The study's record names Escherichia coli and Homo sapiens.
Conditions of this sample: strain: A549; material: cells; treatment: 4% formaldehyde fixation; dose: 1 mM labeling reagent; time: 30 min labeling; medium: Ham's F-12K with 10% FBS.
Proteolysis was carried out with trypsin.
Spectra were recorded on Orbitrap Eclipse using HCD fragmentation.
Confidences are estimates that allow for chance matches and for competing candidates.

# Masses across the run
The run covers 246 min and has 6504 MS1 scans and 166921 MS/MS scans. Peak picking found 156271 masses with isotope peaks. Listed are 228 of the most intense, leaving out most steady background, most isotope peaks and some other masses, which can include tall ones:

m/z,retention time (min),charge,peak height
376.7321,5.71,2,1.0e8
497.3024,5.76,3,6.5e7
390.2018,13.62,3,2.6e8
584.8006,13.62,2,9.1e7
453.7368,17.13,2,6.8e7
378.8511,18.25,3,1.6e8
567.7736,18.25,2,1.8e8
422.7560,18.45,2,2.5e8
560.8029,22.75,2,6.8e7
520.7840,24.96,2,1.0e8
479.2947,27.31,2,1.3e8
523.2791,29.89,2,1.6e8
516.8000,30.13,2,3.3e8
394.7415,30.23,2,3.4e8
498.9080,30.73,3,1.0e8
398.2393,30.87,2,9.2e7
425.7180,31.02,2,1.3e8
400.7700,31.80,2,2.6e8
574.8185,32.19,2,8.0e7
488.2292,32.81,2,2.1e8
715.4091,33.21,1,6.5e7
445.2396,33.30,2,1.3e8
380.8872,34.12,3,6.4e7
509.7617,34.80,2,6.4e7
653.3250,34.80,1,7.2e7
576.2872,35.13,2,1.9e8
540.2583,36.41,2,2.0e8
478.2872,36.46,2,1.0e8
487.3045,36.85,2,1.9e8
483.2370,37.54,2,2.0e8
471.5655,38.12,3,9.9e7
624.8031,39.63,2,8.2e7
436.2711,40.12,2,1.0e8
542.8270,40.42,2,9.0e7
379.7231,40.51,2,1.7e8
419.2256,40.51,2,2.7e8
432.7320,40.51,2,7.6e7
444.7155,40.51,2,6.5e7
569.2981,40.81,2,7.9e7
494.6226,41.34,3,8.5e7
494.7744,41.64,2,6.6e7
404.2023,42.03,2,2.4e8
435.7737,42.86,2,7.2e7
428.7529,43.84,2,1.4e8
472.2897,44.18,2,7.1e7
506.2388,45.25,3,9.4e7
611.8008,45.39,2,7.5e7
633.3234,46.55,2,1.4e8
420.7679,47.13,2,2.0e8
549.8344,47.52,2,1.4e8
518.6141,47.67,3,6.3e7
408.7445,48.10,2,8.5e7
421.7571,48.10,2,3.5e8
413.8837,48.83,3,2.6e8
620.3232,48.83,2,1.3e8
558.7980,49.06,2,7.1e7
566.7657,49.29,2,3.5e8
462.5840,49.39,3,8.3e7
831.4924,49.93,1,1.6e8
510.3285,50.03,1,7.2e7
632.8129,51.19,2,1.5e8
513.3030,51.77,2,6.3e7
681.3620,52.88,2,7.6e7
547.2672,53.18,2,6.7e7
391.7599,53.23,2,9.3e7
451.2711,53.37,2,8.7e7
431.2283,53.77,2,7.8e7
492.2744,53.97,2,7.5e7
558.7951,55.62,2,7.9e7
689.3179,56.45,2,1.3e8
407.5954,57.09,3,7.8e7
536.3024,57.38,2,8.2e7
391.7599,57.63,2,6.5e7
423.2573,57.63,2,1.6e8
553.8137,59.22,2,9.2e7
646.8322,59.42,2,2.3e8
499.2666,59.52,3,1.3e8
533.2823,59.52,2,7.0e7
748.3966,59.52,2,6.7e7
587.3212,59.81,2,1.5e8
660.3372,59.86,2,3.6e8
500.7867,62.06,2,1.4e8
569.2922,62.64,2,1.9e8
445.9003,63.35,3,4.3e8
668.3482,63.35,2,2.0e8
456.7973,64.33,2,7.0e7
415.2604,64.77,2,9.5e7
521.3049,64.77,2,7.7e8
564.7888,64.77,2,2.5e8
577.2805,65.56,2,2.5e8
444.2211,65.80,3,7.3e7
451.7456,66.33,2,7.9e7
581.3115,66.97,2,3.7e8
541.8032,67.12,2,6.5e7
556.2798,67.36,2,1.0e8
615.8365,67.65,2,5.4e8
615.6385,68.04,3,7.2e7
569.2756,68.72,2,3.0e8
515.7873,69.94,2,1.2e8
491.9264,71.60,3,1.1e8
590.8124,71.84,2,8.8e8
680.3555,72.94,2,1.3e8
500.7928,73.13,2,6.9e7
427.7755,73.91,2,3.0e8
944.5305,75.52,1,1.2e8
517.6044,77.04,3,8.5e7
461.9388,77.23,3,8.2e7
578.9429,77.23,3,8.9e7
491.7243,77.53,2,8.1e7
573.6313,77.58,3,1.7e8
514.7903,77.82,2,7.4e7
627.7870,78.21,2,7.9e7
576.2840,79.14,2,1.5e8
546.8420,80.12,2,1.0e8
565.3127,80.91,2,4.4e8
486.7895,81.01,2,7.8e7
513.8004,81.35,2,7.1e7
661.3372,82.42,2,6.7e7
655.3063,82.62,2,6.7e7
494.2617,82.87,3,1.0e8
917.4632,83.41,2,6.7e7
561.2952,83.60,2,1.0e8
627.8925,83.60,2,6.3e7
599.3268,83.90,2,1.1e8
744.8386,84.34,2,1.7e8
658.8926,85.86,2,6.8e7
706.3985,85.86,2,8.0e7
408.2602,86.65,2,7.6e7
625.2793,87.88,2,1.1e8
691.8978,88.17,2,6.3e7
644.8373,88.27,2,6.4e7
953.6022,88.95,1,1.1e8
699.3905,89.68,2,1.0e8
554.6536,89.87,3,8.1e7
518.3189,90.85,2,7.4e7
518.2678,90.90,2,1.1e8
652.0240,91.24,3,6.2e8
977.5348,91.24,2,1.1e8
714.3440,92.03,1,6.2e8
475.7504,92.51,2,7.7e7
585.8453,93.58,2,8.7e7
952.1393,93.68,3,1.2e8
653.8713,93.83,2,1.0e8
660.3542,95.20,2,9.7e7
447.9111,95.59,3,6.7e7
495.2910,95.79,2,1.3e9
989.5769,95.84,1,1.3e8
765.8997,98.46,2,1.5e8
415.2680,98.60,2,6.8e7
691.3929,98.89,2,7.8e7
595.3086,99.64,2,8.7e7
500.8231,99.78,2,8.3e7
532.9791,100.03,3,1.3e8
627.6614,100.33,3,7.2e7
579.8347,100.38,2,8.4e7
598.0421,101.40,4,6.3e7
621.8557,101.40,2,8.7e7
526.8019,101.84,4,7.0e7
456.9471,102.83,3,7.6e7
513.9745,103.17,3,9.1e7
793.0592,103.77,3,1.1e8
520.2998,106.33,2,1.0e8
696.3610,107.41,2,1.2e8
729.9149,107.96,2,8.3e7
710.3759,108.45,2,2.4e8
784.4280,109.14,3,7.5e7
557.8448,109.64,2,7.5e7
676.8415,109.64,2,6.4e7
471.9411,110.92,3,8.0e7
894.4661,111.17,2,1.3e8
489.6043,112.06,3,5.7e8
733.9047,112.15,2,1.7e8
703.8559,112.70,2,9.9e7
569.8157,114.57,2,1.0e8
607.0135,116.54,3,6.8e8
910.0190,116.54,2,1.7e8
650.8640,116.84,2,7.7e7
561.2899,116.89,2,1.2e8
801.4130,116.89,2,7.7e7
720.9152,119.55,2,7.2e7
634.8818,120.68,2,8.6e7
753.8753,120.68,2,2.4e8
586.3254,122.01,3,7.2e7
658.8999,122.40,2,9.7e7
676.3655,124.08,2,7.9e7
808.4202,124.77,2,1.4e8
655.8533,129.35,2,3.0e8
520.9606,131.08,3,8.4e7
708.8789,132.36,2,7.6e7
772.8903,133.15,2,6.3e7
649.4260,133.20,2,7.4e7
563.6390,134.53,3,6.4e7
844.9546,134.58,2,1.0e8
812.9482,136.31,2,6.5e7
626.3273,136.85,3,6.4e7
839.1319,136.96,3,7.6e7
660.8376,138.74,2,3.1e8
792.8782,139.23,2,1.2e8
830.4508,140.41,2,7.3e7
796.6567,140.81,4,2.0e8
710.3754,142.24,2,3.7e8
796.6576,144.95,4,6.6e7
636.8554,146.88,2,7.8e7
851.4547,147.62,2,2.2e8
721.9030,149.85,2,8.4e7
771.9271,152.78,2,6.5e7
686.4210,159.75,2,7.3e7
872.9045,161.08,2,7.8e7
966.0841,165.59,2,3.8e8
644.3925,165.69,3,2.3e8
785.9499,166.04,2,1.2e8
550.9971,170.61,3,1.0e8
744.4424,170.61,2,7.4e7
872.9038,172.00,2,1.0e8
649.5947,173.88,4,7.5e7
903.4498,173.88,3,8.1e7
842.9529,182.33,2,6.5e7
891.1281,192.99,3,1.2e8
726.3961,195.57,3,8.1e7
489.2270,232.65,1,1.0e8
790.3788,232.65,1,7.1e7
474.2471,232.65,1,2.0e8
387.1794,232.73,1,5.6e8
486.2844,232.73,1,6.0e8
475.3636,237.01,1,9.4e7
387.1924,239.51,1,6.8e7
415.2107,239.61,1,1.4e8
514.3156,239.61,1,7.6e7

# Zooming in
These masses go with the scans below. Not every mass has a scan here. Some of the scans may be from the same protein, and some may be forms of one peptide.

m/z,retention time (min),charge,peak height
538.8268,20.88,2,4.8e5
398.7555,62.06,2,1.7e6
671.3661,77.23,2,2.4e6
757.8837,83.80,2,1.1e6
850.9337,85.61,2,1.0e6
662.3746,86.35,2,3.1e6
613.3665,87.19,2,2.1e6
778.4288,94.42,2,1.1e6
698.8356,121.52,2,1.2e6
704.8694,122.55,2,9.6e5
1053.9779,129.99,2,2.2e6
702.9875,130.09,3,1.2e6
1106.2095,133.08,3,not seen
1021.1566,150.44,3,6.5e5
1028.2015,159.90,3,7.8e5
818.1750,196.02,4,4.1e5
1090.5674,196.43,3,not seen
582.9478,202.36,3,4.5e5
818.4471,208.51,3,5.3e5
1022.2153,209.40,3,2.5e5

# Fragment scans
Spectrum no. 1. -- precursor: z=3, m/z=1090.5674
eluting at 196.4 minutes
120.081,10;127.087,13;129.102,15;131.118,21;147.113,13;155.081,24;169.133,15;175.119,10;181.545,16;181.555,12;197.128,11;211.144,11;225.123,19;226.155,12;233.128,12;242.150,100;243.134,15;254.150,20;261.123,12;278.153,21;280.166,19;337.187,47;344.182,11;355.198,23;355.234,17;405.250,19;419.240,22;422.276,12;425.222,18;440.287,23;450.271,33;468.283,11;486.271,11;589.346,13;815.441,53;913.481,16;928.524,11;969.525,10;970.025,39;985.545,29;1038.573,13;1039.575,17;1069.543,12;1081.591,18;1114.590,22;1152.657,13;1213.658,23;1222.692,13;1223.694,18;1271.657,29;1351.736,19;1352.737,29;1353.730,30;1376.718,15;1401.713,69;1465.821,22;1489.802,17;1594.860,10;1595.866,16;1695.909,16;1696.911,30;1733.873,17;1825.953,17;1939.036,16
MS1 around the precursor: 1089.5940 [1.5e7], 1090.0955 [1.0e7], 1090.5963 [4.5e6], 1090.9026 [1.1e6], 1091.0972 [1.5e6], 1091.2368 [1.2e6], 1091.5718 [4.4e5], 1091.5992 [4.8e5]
Interpreted peaks: 175.119: y1, 419.240: y3, 589.346: y5, 815.441: y7, 928.524: y8, 985.545: y9, 1114.590: y10, 1376.718: y12, 1489.802: y13, 1733.873: y15, 1271.657: y22²⁺, 1401.713: y24²⁺, 155.081: b2, 254.150: b3, 355.198: b4, 468.283: b5, 1213.658: b11, 337.187: b4-H2O, 450.271: b5-H2O, 1069.543: b19-H2O²⁺, 127.087: a2, 226.155: a3, 440.287: a5, 169.133: int(PV-CO), 197.128: int(PV), 211.144: int(IP), 233.128: int(PY-CO), 261.123: int(PY), 486.271: int(PLFQ), 120.081: F immonium
Proposed sequence: GPVTIPYPLFQSHVEDLYVEGLPEGIPFR, probability 99%
Protein: General transcription factor II-I (GTF2I, P78347)

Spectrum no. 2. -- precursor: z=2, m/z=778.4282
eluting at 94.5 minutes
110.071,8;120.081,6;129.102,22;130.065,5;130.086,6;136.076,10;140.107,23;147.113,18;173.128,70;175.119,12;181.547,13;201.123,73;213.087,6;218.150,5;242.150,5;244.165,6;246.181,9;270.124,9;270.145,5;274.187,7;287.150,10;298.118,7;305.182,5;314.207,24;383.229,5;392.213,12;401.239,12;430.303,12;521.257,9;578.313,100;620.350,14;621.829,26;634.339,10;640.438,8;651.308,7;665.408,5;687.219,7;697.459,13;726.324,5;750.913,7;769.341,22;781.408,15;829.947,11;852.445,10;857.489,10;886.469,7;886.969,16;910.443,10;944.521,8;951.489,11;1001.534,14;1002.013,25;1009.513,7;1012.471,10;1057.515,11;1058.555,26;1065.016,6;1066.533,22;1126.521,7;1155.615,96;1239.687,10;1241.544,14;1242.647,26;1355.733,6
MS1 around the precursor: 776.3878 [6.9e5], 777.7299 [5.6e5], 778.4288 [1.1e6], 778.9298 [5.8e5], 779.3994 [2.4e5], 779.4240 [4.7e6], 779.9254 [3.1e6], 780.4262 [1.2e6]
Interpreted peaks: 147.113: y1, 246.181: y2, 430.303: y3, 640.438: y5, 697.459: y6, 857.489: y7, 944.521: y8, 1155.615: y11, 578.313: y11²⁺, 1242.647: y12, 621.829: y12²⁺, 1355.733: y13, 201.123: b2, 314.207: b3, 401.239: b4, 129.102: y1-H2O, 130.086: y1-NH3, 383.229: b4-H2O, 173.128: a2
Proposed sequence: SILSPGGSC[Carbamidomethyl]GPIK[Propionyl]VK, probability 90%
Protein: General transcription factor II-I (GTF2I, P78347)

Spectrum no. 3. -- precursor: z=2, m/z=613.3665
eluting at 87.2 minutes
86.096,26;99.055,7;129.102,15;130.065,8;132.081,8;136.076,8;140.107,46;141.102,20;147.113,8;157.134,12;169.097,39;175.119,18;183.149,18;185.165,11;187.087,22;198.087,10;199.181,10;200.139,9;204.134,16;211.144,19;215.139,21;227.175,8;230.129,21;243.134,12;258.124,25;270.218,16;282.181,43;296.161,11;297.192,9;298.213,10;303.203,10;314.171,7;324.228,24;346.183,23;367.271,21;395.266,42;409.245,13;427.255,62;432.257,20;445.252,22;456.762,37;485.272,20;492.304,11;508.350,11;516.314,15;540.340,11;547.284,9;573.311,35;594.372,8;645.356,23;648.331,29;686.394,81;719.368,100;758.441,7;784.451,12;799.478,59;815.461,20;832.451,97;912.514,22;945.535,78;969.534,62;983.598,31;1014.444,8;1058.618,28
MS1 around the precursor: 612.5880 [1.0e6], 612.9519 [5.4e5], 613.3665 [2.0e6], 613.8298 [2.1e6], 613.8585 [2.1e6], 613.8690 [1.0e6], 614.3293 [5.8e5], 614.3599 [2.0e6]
Interpreted peaks: 175.119: y1, 346.183: y3, 445.252: y4, 573.311: y5, 686.394: y6, 799.478: y7, 983.598: y8, 492.304: y8²⁺, 243.134: b2, 427.255: b3, 540.340: b4, 409.245: b3-H2O, 215.139: a2, 86.096: L/I immonium
Proposed sequence: LEK[Propionyl]IIQVGNR, probability 90%
Protein: General transcription factor II-I (GTF2I, P78347)

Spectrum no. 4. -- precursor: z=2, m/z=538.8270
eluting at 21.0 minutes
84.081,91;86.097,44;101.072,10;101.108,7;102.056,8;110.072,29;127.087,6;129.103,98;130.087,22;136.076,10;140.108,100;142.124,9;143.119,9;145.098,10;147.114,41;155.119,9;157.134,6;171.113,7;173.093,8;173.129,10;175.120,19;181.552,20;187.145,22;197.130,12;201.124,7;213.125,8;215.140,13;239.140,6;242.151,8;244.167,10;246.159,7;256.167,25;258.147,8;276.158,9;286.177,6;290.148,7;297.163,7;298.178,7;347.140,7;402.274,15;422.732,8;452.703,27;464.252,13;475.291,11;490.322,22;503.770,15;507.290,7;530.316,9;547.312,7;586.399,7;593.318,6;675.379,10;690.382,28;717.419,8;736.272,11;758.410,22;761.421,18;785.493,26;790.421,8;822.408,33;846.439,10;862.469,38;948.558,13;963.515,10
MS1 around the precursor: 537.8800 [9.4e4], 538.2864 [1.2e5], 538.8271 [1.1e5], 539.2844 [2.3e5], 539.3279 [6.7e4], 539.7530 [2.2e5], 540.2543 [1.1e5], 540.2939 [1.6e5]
Interpreted peaks: 147.114: y1, 402.274: y3, 586.399: y5, 785.493: y7, 948.558: y8, 129.103: y1-H2O, 130.087: y1-NH3, 201.124: y2-NH3, 101.108: a1, 530.316: precursor-NH3²⁺, 84.081: K-NH3 immonium, 86.097: L/I immonium, 101.072: Q immonium, 136.076: Y immonium
Proposed sequence: KYAQAIK[Propionyl]AK, probability 75%
Protein: General transcription factor II-I (GTF2I, P78347), if the peptide is right

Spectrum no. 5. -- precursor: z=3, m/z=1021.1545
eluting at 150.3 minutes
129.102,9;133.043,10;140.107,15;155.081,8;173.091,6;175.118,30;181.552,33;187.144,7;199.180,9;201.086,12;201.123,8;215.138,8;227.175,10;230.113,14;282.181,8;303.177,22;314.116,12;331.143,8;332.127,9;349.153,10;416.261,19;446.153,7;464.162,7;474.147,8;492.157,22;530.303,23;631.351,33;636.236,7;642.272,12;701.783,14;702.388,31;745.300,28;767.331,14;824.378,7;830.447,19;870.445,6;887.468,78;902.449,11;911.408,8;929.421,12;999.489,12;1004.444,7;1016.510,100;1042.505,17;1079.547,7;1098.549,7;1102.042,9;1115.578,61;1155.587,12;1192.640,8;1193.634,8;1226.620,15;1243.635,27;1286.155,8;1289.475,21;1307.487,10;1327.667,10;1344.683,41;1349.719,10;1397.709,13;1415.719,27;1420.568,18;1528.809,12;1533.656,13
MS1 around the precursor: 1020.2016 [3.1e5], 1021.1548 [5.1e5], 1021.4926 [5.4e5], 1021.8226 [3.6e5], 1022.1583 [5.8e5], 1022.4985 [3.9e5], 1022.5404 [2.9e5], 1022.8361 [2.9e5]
Interpreted peaks: 175.118: y1, 303.177: y2, 416.261: y3, 530.303: y4, 631.351: y5, 702.388: y6, 830.447: y7, 887.468: y8, 1016.510: y9, 1115.578: y10, 1243.635: y11, 1344.683: y12, 1415.719: y13, 1528.809: y14, 201.086: b2, 332.127: b3, 492.157: b4, 745.300: b7, 1307.487: b13, 1420.568: b14, 1533.656: b15, 870.445: y8-NH3, 999.489: y9-NH3, 1098.549: y10-NH3, 1226.620: y11-NH3, 1327.667: y12-NH3, 1397.709: y13-H2O, 314.116: b3-H2O, 474.147: b4-H2O, 1289.475: b13-H2O, 173.091: a2, 464.162: a4, 155.081: int(PG), 199.180: int(LL-CO), 201.123: int(SL), 227.175: int(LL), 230.113: int(TQ), 446.153: int(MC[Carbamidomethyl]PG), 133.043: C(cam) immonium
Proposed sequence: EAMC[Carbamidomethyl]PGVSGEDSSLLLATQVEGQATNLQR, probability 99%
Protein: Junction plakoglobin (JUP, P14923)

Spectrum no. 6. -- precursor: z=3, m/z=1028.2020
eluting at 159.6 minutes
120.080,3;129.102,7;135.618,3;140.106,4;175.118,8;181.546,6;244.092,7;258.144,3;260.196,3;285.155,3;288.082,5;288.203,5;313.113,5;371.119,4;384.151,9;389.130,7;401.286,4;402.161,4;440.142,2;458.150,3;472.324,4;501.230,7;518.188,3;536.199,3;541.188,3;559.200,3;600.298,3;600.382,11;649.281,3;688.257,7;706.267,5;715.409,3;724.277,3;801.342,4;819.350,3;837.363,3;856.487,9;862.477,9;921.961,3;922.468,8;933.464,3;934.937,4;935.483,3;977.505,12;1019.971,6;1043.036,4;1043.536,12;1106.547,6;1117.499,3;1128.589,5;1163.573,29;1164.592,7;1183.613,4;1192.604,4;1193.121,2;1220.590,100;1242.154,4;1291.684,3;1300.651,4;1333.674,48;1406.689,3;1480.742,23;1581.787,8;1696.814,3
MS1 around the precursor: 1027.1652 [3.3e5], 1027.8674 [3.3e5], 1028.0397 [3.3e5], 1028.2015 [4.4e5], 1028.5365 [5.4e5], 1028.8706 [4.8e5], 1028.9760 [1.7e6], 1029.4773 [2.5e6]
Interpreted peaks: 260.196: y2, 1300.651: y11, 1043.536: y18²⁺, 1128.589: y20²⁺, 1192.604: y21²⁺, 1242.154: y22²⁺, 1291.684: y23²⁺, 244.092: b2, 402.161: b4, 501.230: b5, 600.298: b6, 129.102: y1-H2O, 1183.613: y21-H2O²⁺, 313.113: b3-H2O, 384.151: b4-H2O, 258.144: int(SAV), 285.155: int(VQG), 120.080: F immonium
Proposed sequence: DQSAVVVQGLPEGVAFK[Carbamidomethyl]HPENYDLATLK, probability 35%
Protein: General transcription factor II-I (GTF2I, P78347), if the peptide is right

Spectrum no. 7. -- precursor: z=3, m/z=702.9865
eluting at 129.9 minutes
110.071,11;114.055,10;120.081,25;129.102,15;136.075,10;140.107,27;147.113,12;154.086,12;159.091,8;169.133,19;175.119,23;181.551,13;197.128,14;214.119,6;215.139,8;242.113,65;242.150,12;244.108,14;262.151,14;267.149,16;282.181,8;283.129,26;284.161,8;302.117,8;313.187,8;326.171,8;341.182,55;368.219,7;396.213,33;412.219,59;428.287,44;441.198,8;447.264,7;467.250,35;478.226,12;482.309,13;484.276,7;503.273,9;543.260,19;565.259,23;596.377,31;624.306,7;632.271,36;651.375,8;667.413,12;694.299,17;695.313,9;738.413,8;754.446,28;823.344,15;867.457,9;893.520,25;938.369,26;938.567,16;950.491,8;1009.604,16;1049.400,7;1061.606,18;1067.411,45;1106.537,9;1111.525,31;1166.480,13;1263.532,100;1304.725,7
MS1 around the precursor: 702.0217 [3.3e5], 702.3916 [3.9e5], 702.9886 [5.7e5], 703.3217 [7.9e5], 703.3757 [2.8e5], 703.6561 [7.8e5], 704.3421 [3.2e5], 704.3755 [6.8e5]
Interpreted peaks: 175.119: y1, 262.151: y2, 478.226: y4, 565.259: y5, 283.129: y5²⁺, 694.299: y6, 823.344: y7, 938.369: y8, 1067.411: y9, 1166.480: y10, 1263.532: y11, 632.271: y11²⁺, 114.055: b1, 242.113: b2, 341.182: b3, 412.219: b4, 543.260: b5, 1049.400: y9-H2O, 214.119: a2, 313.187: a3, 169.133: int(PV-CO), 197.128: int(PV), 215.139: int(TL), 326.171: int(PVE), 441.198: int(PVED)
Proposed sequence: [Acetyl]-AQVAMSTLPVEDEESSESR, probability 99%
Protein: General transcription factor II-I (GTF2I, P78347)

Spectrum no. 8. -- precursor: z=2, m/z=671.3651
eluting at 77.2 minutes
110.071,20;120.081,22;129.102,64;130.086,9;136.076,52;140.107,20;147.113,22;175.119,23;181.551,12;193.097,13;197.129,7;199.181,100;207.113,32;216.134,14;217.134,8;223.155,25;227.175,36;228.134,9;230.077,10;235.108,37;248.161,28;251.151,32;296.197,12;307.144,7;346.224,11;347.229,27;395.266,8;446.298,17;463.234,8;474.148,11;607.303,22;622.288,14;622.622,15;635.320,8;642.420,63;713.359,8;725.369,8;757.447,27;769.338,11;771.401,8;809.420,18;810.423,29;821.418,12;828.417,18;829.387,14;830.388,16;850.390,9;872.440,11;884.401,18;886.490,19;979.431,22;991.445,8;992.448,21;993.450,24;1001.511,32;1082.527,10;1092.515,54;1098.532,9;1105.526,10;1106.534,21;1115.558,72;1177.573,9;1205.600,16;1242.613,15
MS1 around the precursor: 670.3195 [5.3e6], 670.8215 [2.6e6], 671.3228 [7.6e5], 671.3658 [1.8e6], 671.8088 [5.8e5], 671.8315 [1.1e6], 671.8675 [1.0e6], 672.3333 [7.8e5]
Interpreted peaks: 147.113: y1, 248.161: y2, 347.229: y3, 446.298: y4, 642.420: y6, 757.447: y7, 886.490: y8, 1001.511: y9, 1115.558: y10, 227.175: b2, 129.102: y1-H2O, 130.086: y1-NH3, 1098.532: y10-NH3, 199.181: a2, 296.197: int(PVV), 395.266: int(PVVV), 474.148: int(NDED)
Proposed sequence: LLNDEDPVVVTK, probability 99%
Protein: Junction plakoglobin (JUP, P14923)
Looks chimeric with: HLIEQDFPGMR [z=2] - 175.119: y1, 251.151: b2, 607.303: y5, 850.390: y7, 979.431: y8, 1092.515: y9, 1205.600: y10

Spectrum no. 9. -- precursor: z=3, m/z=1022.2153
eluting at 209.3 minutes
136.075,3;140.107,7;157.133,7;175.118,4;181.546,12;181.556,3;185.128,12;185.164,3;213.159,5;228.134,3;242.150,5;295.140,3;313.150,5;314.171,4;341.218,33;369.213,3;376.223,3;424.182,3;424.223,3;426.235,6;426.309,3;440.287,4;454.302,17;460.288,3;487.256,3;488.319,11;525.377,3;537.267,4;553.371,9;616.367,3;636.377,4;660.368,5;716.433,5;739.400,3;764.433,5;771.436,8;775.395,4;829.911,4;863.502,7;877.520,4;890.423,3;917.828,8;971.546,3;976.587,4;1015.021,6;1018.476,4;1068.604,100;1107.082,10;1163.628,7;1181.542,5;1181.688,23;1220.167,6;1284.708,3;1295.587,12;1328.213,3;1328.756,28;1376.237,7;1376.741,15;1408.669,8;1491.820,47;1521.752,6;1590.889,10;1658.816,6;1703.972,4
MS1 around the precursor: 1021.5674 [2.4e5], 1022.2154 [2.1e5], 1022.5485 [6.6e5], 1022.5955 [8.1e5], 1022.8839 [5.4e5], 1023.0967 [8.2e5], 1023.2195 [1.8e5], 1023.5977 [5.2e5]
Interpreted peaks: 175.118: y1, 460.288: y4, 660.368: y6, 775.395: y7, 890.423: y8, 1018.476: y9, 1181.542: y10, 1295.587: y11, 1408.669: y12, 1521.752: y13, 1658.816: y14, 829.911: y14²⁺, 1015.021: y18²⁺, 1107.082: y19²⁺, 1163.628: y20²⁺, 1220.167: y21²⁺, 1376.237: y24²⁺, 917.828: y24³⁺, 185.128: b2, 314.171: b3, 739.400: b7, 157.133: a2, 295.140: int(PSQ-H2O), 313.150: int(PSQ), 341.218: int(LIN), 426.235: int(PSQL), 136.075: Y immonium, 1376.741: y24²⁺ M+1
Proposed sequence: LAEPSQLLK[Propionyl]SAIVHLINYQDDAELATR, probability 90%
Protein: Junction plakoglobin (JUP, P14923)

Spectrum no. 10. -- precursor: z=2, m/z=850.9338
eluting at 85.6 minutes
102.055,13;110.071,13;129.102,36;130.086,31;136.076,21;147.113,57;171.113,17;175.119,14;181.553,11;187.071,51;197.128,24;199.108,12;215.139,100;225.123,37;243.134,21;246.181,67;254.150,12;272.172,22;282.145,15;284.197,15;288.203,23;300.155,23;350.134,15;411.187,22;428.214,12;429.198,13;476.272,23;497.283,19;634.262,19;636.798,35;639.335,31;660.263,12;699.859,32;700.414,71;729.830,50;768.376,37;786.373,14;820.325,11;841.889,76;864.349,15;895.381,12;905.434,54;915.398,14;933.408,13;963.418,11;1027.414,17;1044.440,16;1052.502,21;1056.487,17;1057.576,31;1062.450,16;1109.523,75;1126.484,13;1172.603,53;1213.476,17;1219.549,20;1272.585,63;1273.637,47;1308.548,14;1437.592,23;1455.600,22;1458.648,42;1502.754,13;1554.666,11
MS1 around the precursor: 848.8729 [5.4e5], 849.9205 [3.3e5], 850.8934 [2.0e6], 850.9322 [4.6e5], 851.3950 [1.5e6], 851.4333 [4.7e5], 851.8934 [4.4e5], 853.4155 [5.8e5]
Interpreted peaks: 175.119: y1, 272.172: y2, 700.414: y5, 1057.576: y9, 1172.603: y10, 1502.754: y13, 199.108: b2, 300.155: b3, 428.214: b4, 282.145: b3-H2O, 411.187: b4-NH3, 171.113: a2
Proposed sequence: TPTQTN[Deamidated]GSNVPFK[Propionyl]PR, probability 40%
Protein: General transcription factor II-I (GTF2I, P78347), if the peptide is right

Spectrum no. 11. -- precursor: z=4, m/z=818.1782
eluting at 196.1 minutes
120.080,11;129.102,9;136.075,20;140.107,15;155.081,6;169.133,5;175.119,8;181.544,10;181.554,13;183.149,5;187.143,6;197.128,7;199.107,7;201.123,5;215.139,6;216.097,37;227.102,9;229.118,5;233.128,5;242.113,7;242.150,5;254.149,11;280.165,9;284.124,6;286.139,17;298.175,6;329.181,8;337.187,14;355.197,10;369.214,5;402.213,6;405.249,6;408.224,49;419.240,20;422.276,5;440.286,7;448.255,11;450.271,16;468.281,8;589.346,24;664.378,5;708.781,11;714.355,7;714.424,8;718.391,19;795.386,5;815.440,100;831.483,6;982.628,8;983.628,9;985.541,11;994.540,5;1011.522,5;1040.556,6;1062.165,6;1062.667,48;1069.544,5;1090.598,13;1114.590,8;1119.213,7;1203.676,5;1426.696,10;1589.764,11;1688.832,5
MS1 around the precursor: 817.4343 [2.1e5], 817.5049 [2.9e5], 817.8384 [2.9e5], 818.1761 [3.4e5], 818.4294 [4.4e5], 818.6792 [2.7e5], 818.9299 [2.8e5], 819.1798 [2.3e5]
The same neutral mass as scan 1, at another charge and at about the same time. Shared peaks include scan 1's b4, b5, y1, y3, y5, y7, y9 and y10.
Interpreted peaks: 175.119: y1, 419.240: y3, 589.346: y5, 718.391: y6, 815.440: y7, 408.224: y7²⁺, 985.541: y9, 1114.590: y10, 155.081: b2, 254.149: b3, 355.197: b4, 468.281: b5, 402.213: y3-NH3, 337.187: b4-H2O, 450.271: b5-H2O, 1069.544: b19-H2O²⁺, 440.286: a5, 169.133: int(PV-CO), 187.143: int(TI-CO), 197.128: int(PV), 199.107: int(PE-CO), 201.123: int(VT), 215.139: int(TI), 216.097: int(QS), 227.102: int(PE), 229.118: int(VE), 280.165: int(PVT-H2O), 284.124: int(PEG), 286.139: int(VEG), 298.175: int(PVT), 120.080: F immonium, 136.075: Y immonium
Proposed sequence: GPVTIPYPLFQSHVEDLYVEGLPEGIPFR, probability 90%
Protein: General transcription factor II-I (GTF2I, P78347)

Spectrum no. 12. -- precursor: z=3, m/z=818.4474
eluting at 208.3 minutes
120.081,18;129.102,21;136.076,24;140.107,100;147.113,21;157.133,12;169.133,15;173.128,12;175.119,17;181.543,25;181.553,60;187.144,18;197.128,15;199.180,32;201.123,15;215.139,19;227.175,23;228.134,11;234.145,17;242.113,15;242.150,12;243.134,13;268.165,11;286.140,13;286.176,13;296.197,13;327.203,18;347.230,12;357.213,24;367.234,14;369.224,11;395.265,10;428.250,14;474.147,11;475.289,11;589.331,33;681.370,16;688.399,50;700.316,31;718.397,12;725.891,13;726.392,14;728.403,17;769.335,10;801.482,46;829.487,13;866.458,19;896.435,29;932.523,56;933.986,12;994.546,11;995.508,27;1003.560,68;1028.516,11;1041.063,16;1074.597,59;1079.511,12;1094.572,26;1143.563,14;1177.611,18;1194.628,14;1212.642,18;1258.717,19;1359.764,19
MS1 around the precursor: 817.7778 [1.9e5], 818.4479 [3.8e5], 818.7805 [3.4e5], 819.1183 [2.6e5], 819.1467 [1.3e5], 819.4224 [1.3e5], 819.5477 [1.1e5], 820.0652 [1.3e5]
Compared with scan 8, this peptide measures about 1111.60 Da heavier. Shared peaks include scan 8's b2 and y1. Shifted by that mass: that scan's y2 to 1359.764 (y12 here).
Interpreted peaks: 147.113: y1, 234.145: y2, 347.230: y3, 475.289: y4, 589.331: y5, 688.399: y6, 801.482: y7, 932.523: y8, 1003.560: y9, 1074.597: y10, 1258.717: y11, 1359.764: y12, 227.175: b2, 700.316: b6, 896.435: b8, 995.508: b9, 1094.572: b10, 725.891: b13²⁺, 129.102: y1-H2O, 1177.611: b11-H2O, 681.370: b12-H2O²⁺, 199.180: a2, 169.133: int(PV-CO), 173.128: int(VT-CO), 197.128: int(PV), 201.123: int(VT), 228.134: int(LN), 242.150: int(QL), 268.165: int(TK[Propionyl]-H2O), 286.176: int(TK[Propionyl]), 296.197: int(PVV), 327.203: int(K[Propionyl]AA), 357.213: int(TK[Propionyl]A), 395.265: int(PVVV), 428.250: int(TK[Propionyl]AA), 474.147: int(NDED), 726.392: b13²⁺ M+1
Proposed sequence: LLNDEDPVVVTK[Propionyl]AAMIVNQLSK, probability 90%
Protein: Junction plakoglobin (JUP, P14923)

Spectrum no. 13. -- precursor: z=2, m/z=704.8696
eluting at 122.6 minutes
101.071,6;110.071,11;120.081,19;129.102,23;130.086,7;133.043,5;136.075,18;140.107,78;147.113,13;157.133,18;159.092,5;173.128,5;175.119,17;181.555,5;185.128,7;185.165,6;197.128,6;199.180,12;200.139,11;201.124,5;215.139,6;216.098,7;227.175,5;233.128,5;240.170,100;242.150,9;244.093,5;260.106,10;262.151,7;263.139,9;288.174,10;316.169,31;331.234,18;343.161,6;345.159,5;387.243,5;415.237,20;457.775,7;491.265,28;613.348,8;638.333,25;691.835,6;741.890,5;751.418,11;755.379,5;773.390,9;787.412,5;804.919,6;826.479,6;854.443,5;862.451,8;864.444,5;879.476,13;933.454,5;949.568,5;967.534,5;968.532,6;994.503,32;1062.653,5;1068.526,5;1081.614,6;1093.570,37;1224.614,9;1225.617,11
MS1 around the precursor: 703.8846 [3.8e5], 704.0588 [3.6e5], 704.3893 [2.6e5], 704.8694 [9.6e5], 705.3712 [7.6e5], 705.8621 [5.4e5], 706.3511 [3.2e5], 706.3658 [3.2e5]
Interpreted peaks: 147.113: y1, 331.234: y2, 491.265: y3, 638.333: y4, 751.418: y5, 879.476: y6, 994.503: y7, 1093.570: y8, 1224.614: y9, 316.169: b2, 415.237: b3, 129.102: y1-H2O, 130.086: y1-NH3, 862.451: y6-NH3, 157.133: a1, 288.174: a2, 387.243: a3, 343.161: int(VDQ), 101.071: Q immonium, 120.081: F immonium, 133.043: C(cam) immonium, 1225.617: y9 M+1
Proposed sequence: K[Propionyl]MVDQLFC[Carbamidomethyl]K[Propionyl]K, probability 85%; else [Propionyl]-KMVDQLFC[Carbamidomethyl]K[Propionyl]K, probability 5%
These differ only in where the modification sits.
Protein: General transcription factor II-I (GTF2I, P78347)

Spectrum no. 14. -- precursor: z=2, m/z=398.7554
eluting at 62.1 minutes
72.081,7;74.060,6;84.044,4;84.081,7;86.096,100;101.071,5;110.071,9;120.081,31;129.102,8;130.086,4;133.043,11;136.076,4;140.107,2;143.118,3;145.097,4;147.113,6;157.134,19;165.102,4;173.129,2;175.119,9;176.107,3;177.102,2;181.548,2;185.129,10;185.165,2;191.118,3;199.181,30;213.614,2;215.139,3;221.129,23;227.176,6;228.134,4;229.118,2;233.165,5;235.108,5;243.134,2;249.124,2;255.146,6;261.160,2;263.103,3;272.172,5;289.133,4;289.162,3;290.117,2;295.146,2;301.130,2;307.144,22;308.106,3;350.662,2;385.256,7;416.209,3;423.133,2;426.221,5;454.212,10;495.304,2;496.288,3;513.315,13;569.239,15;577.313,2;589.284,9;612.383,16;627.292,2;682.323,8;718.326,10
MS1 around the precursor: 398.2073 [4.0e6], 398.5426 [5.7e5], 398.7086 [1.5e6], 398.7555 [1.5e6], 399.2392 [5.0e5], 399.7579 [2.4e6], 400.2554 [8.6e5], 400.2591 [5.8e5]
Interpreted peaks: 175.119: y1, 272.172: y2, 385.256: y3, 513.315: y4, 612.383: y5, 185.129: b2, 255.146: y2-NH3, 495.304: y4-H2O, 496.288: y4-NH3, 157.134: a2, 72.081: V immonium, 84.044: Q-NH3 immonium, 86.096: L/I immonium, 101.071: Q immonium
Proposed sequence: ALVQLPR, probability 99%
Protein: G-patch domain and KOW motifs-containing protein (GPKOW, Q92917) (or a close relative)

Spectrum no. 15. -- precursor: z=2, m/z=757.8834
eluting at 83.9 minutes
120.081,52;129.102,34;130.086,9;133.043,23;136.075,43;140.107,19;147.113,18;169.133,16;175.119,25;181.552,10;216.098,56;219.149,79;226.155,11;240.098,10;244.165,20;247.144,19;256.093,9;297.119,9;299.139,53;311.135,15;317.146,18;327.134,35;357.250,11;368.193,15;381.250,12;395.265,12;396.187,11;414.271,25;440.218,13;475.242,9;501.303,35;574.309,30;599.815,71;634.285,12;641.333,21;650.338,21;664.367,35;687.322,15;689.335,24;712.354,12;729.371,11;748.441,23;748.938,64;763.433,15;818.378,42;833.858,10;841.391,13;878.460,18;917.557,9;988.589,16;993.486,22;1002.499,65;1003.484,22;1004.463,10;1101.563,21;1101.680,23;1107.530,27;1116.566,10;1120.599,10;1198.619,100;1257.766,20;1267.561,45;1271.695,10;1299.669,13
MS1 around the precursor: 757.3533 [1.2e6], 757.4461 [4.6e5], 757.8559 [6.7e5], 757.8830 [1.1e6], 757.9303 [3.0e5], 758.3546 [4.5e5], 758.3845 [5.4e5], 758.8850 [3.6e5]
Interpreted peaks: 175.119: y1, 574.309: y4, 689.335: y5, 818.378: y6, 1002.499: y7, 1101.563: y8, 1198.619: y9, 599.815: y9²⁺, 1299.669: y10, 650.338: y10²⁺, 216.098: b2, 317.146: b3, 641.333: y10-H2O²⁺, 396.187: b4-H2O, 381.250: int(PVK[Propionyl])
Proposed sequence: TNTPVK[Propionyl]EDWNVR, probability 90%
Protein: General transcription factor II-I (GTF2I, P78347)

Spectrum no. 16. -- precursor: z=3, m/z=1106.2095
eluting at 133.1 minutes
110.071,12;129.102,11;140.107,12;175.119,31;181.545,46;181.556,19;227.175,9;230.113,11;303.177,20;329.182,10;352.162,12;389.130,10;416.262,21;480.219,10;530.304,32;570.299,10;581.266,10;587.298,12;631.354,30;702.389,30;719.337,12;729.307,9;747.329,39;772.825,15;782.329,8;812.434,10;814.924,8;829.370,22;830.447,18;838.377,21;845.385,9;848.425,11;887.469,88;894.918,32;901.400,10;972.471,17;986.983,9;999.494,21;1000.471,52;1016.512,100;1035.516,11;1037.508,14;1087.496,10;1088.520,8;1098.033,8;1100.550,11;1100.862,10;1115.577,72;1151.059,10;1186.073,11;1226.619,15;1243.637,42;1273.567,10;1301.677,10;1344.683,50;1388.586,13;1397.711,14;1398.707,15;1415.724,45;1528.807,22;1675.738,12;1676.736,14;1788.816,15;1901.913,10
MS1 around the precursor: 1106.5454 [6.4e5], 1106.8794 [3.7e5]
Against scan 5, this peptide measures about 255.16 Da heavier. Shared peaks include scan 5's y7, y8, y9, y10, y11, y12, y13 and y14. Shifted by that mass: that scan's b3 to 587.298 (b5 here), b4 to 747.329 (b6 here), b7 to 1000.471 (b9 here), b14 to 1675.738 (b16 here), b15 to 1788.816 (b17 here).
Interpreted peaks: 175.119: y1, 303.177: y2, 416.262: y3, 530.304: y4, 631.354: y5, 702.389: y6, 830.447: y7, 887.469: y8, 1016.512: y9, 1115.577: y10, 1243.637: y11, 1344.683: y12, 1415.724: y13, 1528.807: y14, 587.298: b5, 747.329: b6, 901.400: b8, 1000.471: b9, 1087.496: b10, 1273.567: b12, 1388.586: b13, 1675.738: b16, 838.377: b16²⁺, 1788.816: b17, 894.918: b17²⁺, 1901.913: b18, 986.983: b19²⁺, 1037.508: b20²⁺, 1151.059: b22²⁺, 812.434: y7-H2O, 999.494: y9-NH3, 1226.619: y11-NH3, 1397.711: y13-H2O, 1398.707: y13-NH3, 772.825: b15-H2O²⁺, 829.370: b16-H2O²⁺, 719.337: a6, 972.471: a9, 227.175: int(LL), 230.113: int(TQ), 329.182: int(TQV), 389.130: int(MC[Carbamidomethyl]P), 1676.736: b16 M+1
Proposed sequence: VREAMC[Carbamidomethyl]PGVSGEDSSLLLATQVEGQATNLQR, probability 99%
Protein: Junction plakoglobin (JUP, P14923)

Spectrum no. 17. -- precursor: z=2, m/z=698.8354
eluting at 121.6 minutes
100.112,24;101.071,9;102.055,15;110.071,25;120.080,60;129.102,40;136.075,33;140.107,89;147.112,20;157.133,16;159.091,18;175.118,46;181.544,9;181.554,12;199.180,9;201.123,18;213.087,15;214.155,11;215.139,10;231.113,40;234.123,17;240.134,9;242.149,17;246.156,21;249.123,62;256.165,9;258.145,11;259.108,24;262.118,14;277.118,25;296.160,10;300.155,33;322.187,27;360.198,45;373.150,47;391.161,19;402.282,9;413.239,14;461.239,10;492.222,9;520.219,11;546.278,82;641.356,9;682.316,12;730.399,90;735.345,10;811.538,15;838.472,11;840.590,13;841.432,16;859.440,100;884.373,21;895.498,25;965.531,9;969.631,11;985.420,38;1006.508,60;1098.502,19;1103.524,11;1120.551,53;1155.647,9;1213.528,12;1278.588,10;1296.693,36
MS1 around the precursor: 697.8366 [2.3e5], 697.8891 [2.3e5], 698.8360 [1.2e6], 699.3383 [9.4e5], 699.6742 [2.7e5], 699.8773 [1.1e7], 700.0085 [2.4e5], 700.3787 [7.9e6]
Interpreted peaks: 175.118: y1, 246.156: y2, 360.198: y3, 546.278: y4, 730.399: y5, 859.440: y6, 1006.508: y7, 1120.551: y8, 277.118: b2, 391.161: b3, 841.432: y6-H2O, 1103.524: y8-NH3, 259.108: b2-H2O, 373.150: b3-H2O, 520.219: b4-H2O, 102.055: a1, 249.123: a2, 234.123: int(FN-CO), 262.118: int(FN), 461.239: int(FEK[Propionyl]), 120.080: F immonium, 159.091: W immonium
Proposed sequence: EFNFEK[Propionyl]WNAR, probability 90%
Protein: General transcription factor II-I (GTF2I, P78347)

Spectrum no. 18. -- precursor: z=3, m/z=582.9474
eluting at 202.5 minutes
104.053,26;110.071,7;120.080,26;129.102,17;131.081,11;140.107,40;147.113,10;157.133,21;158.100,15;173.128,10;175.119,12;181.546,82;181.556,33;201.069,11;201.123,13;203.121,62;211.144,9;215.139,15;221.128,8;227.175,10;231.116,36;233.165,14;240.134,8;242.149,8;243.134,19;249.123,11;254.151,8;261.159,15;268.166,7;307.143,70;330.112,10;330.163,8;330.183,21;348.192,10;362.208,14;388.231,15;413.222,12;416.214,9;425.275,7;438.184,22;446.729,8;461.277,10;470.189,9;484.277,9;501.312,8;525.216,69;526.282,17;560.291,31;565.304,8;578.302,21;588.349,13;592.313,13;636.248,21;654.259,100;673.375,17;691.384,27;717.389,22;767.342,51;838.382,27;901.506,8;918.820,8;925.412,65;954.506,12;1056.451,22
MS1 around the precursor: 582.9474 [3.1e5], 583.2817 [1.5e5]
Interpreted peaks: 147.113: y1, 307.143: y2, 438.184: y3, 525.216: y4, 654.259: y5, 767.342: y6, 838.382: y7, 925.412: y8, 1056.451: y9, 231.116: b2, 330.183: b3, 578.302: b5, 691.384: b6, 129.102: y1-H2O, 636.248: y5-H2O, 413.222: b4-H2O, 560.291: b5-H2O, 673.375: b6-H2O, 203.121: a2, 173.128: int(VT-CO), 201.123: int(VT), 215.139: int(LE-CO), 221.128: int(TF-CO), 233.165: int(FL-CO), 243.134: int(LE), 249.123: int(TF), 261.159: int(FL), 330.163: int(LES), 348.192: int(VTF), 362.208: int(TFL), 461.277: int(VTFL), 104.053: M immonium, 120.080: F immonium
Proposed sequence: MVVTFLMSALESMC[Carbamidomethyl]K, probability 99%
Protein: General transcription factor II-I (GTF2I, P78347)

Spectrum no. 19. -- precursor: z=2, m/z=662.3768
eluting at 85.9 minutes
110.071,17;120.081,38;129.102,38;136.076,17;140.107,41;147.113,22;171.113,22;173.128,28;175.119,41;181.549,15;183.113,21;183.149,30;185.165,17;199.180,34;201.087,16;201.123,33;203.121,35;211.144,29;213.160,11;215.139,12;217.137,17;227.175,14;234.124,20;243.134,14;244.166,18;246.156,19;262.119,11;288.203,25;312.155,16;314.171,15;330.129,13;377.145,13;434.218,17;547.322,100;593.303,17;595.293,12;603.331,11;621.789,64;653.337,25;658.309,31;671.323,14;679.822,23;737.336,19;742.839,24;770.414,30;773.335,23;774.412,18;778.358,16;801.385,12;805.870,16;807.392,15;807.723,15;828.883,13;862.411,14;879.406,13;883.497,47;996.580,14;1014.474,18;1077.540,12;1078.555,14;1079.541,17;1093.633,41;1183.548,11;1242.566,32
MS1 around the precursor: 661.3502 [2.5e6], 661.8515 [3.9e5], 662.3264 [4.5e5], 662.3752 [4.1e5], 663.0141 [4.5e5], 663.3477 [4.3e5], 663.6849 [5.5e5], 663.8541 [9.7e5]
Interpreted peaks: 147.113: y1, 244.166: y2, 770.414: y6, 883.497: y7, 996.580: y8, 1093.633: y9, 547.322: y9²⁺, 129.102: y1-H2O, 203.121: a2
Proposed sequence: MVPLLNK[Propionyl]NNPK, probability 90%
Protein: Junction plakoglobin (JUP, P14923)

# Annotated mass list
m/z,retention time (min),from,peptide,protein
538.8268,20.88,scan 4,KYAQAIK[Propionyl]AK (uncertain),"GTF2I, if the peptide is right"
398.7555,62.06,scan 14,ALVQLPR,GPKOW (or a close relative)
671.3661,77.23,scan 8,LLNDEDPVVVTK,JUP
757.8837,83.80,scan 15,TNTPVK[Propionyl]EDWNVR,GTF2I
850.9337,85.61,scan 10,TPTQTN[Deamidated]GSNVPFK[Propionyl]PR (only a guess),"GTF2I, if the peptide is right"
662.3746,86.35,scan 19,MVPLLNK[Propionyl]NNPK,JUP
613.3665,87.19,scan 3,LEK[Propionyl]IIQVGNR,GTF2I
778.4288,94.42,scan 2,SILSPGGSC[Carbamidomethyl]GPIK[Propionyl]VK,GTF2I
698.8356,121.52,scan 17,EFNFEK[Propionyl]WNAR,GTF2I
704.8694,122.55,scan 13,K[Propionyl]MVDQLFC[Carbamidomethyl]K[Propionyl]K (site uncertain),GTF2I
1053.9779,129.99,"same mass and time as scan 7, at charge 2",[Acetyl]-AQVAMSTLPVEDEESSESR,GTF2I
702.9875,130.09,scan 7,[Acetyl]-AQVAMSTLPVEDEESSESR,GTF2I
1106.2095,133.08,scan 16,VREAMC[Carbamidomethyl]PGVSGEDSSLLLATQVEGQATNLQR,JUP
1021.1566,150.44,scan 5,EAMC[Carbamidomethyl]PGVSGEDSSLLLATQVEGQATNLQR,JUP
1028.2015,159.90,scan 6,DQSAVVVQGLPEGVAFK[Carbamidomethyl]HPENYDLATLK (only a guess),"GTF2I, if the peptide is right"
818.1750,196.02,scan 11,GPVTIPYPLFQSHVEDLYVEGLPEGIPFR,GTF2I
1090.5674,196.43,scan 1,GPVTIPYPLFQSHVEDLYVEGLPEGIPFR,GTF2I
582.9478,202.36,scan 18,MVVTFLMSALESMC[Carbamidomethyl]K,GTF2I
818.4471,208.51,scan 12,LLNDEDPVVVTK[Propionyl]AAMIVNQLSK,JUP
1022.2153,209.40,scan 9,LAEPSQLLK[Propionyl]SAIVHLINYQDDAELATR,JUP

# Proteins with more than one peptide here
- Scans 1, 2, 3, 7, 11, 13, 15, 17 and 18: 8 peptides of General transcription factor II-I (GTF2I, P78347). These scans cover residues 2-35, 207-221, 348-357, 381-409, 468-477, 524-533 and 556-567 of its 998 residues. Scans 4, 6 and 10 may belong here too.
- Scans 5, 8, 9, 12, 16 and 19: 6 peptides of Junction plakoglobin (JUP, P14923). These scans cover residues 85-142, 150-171 and 273-283 of its 745 residues.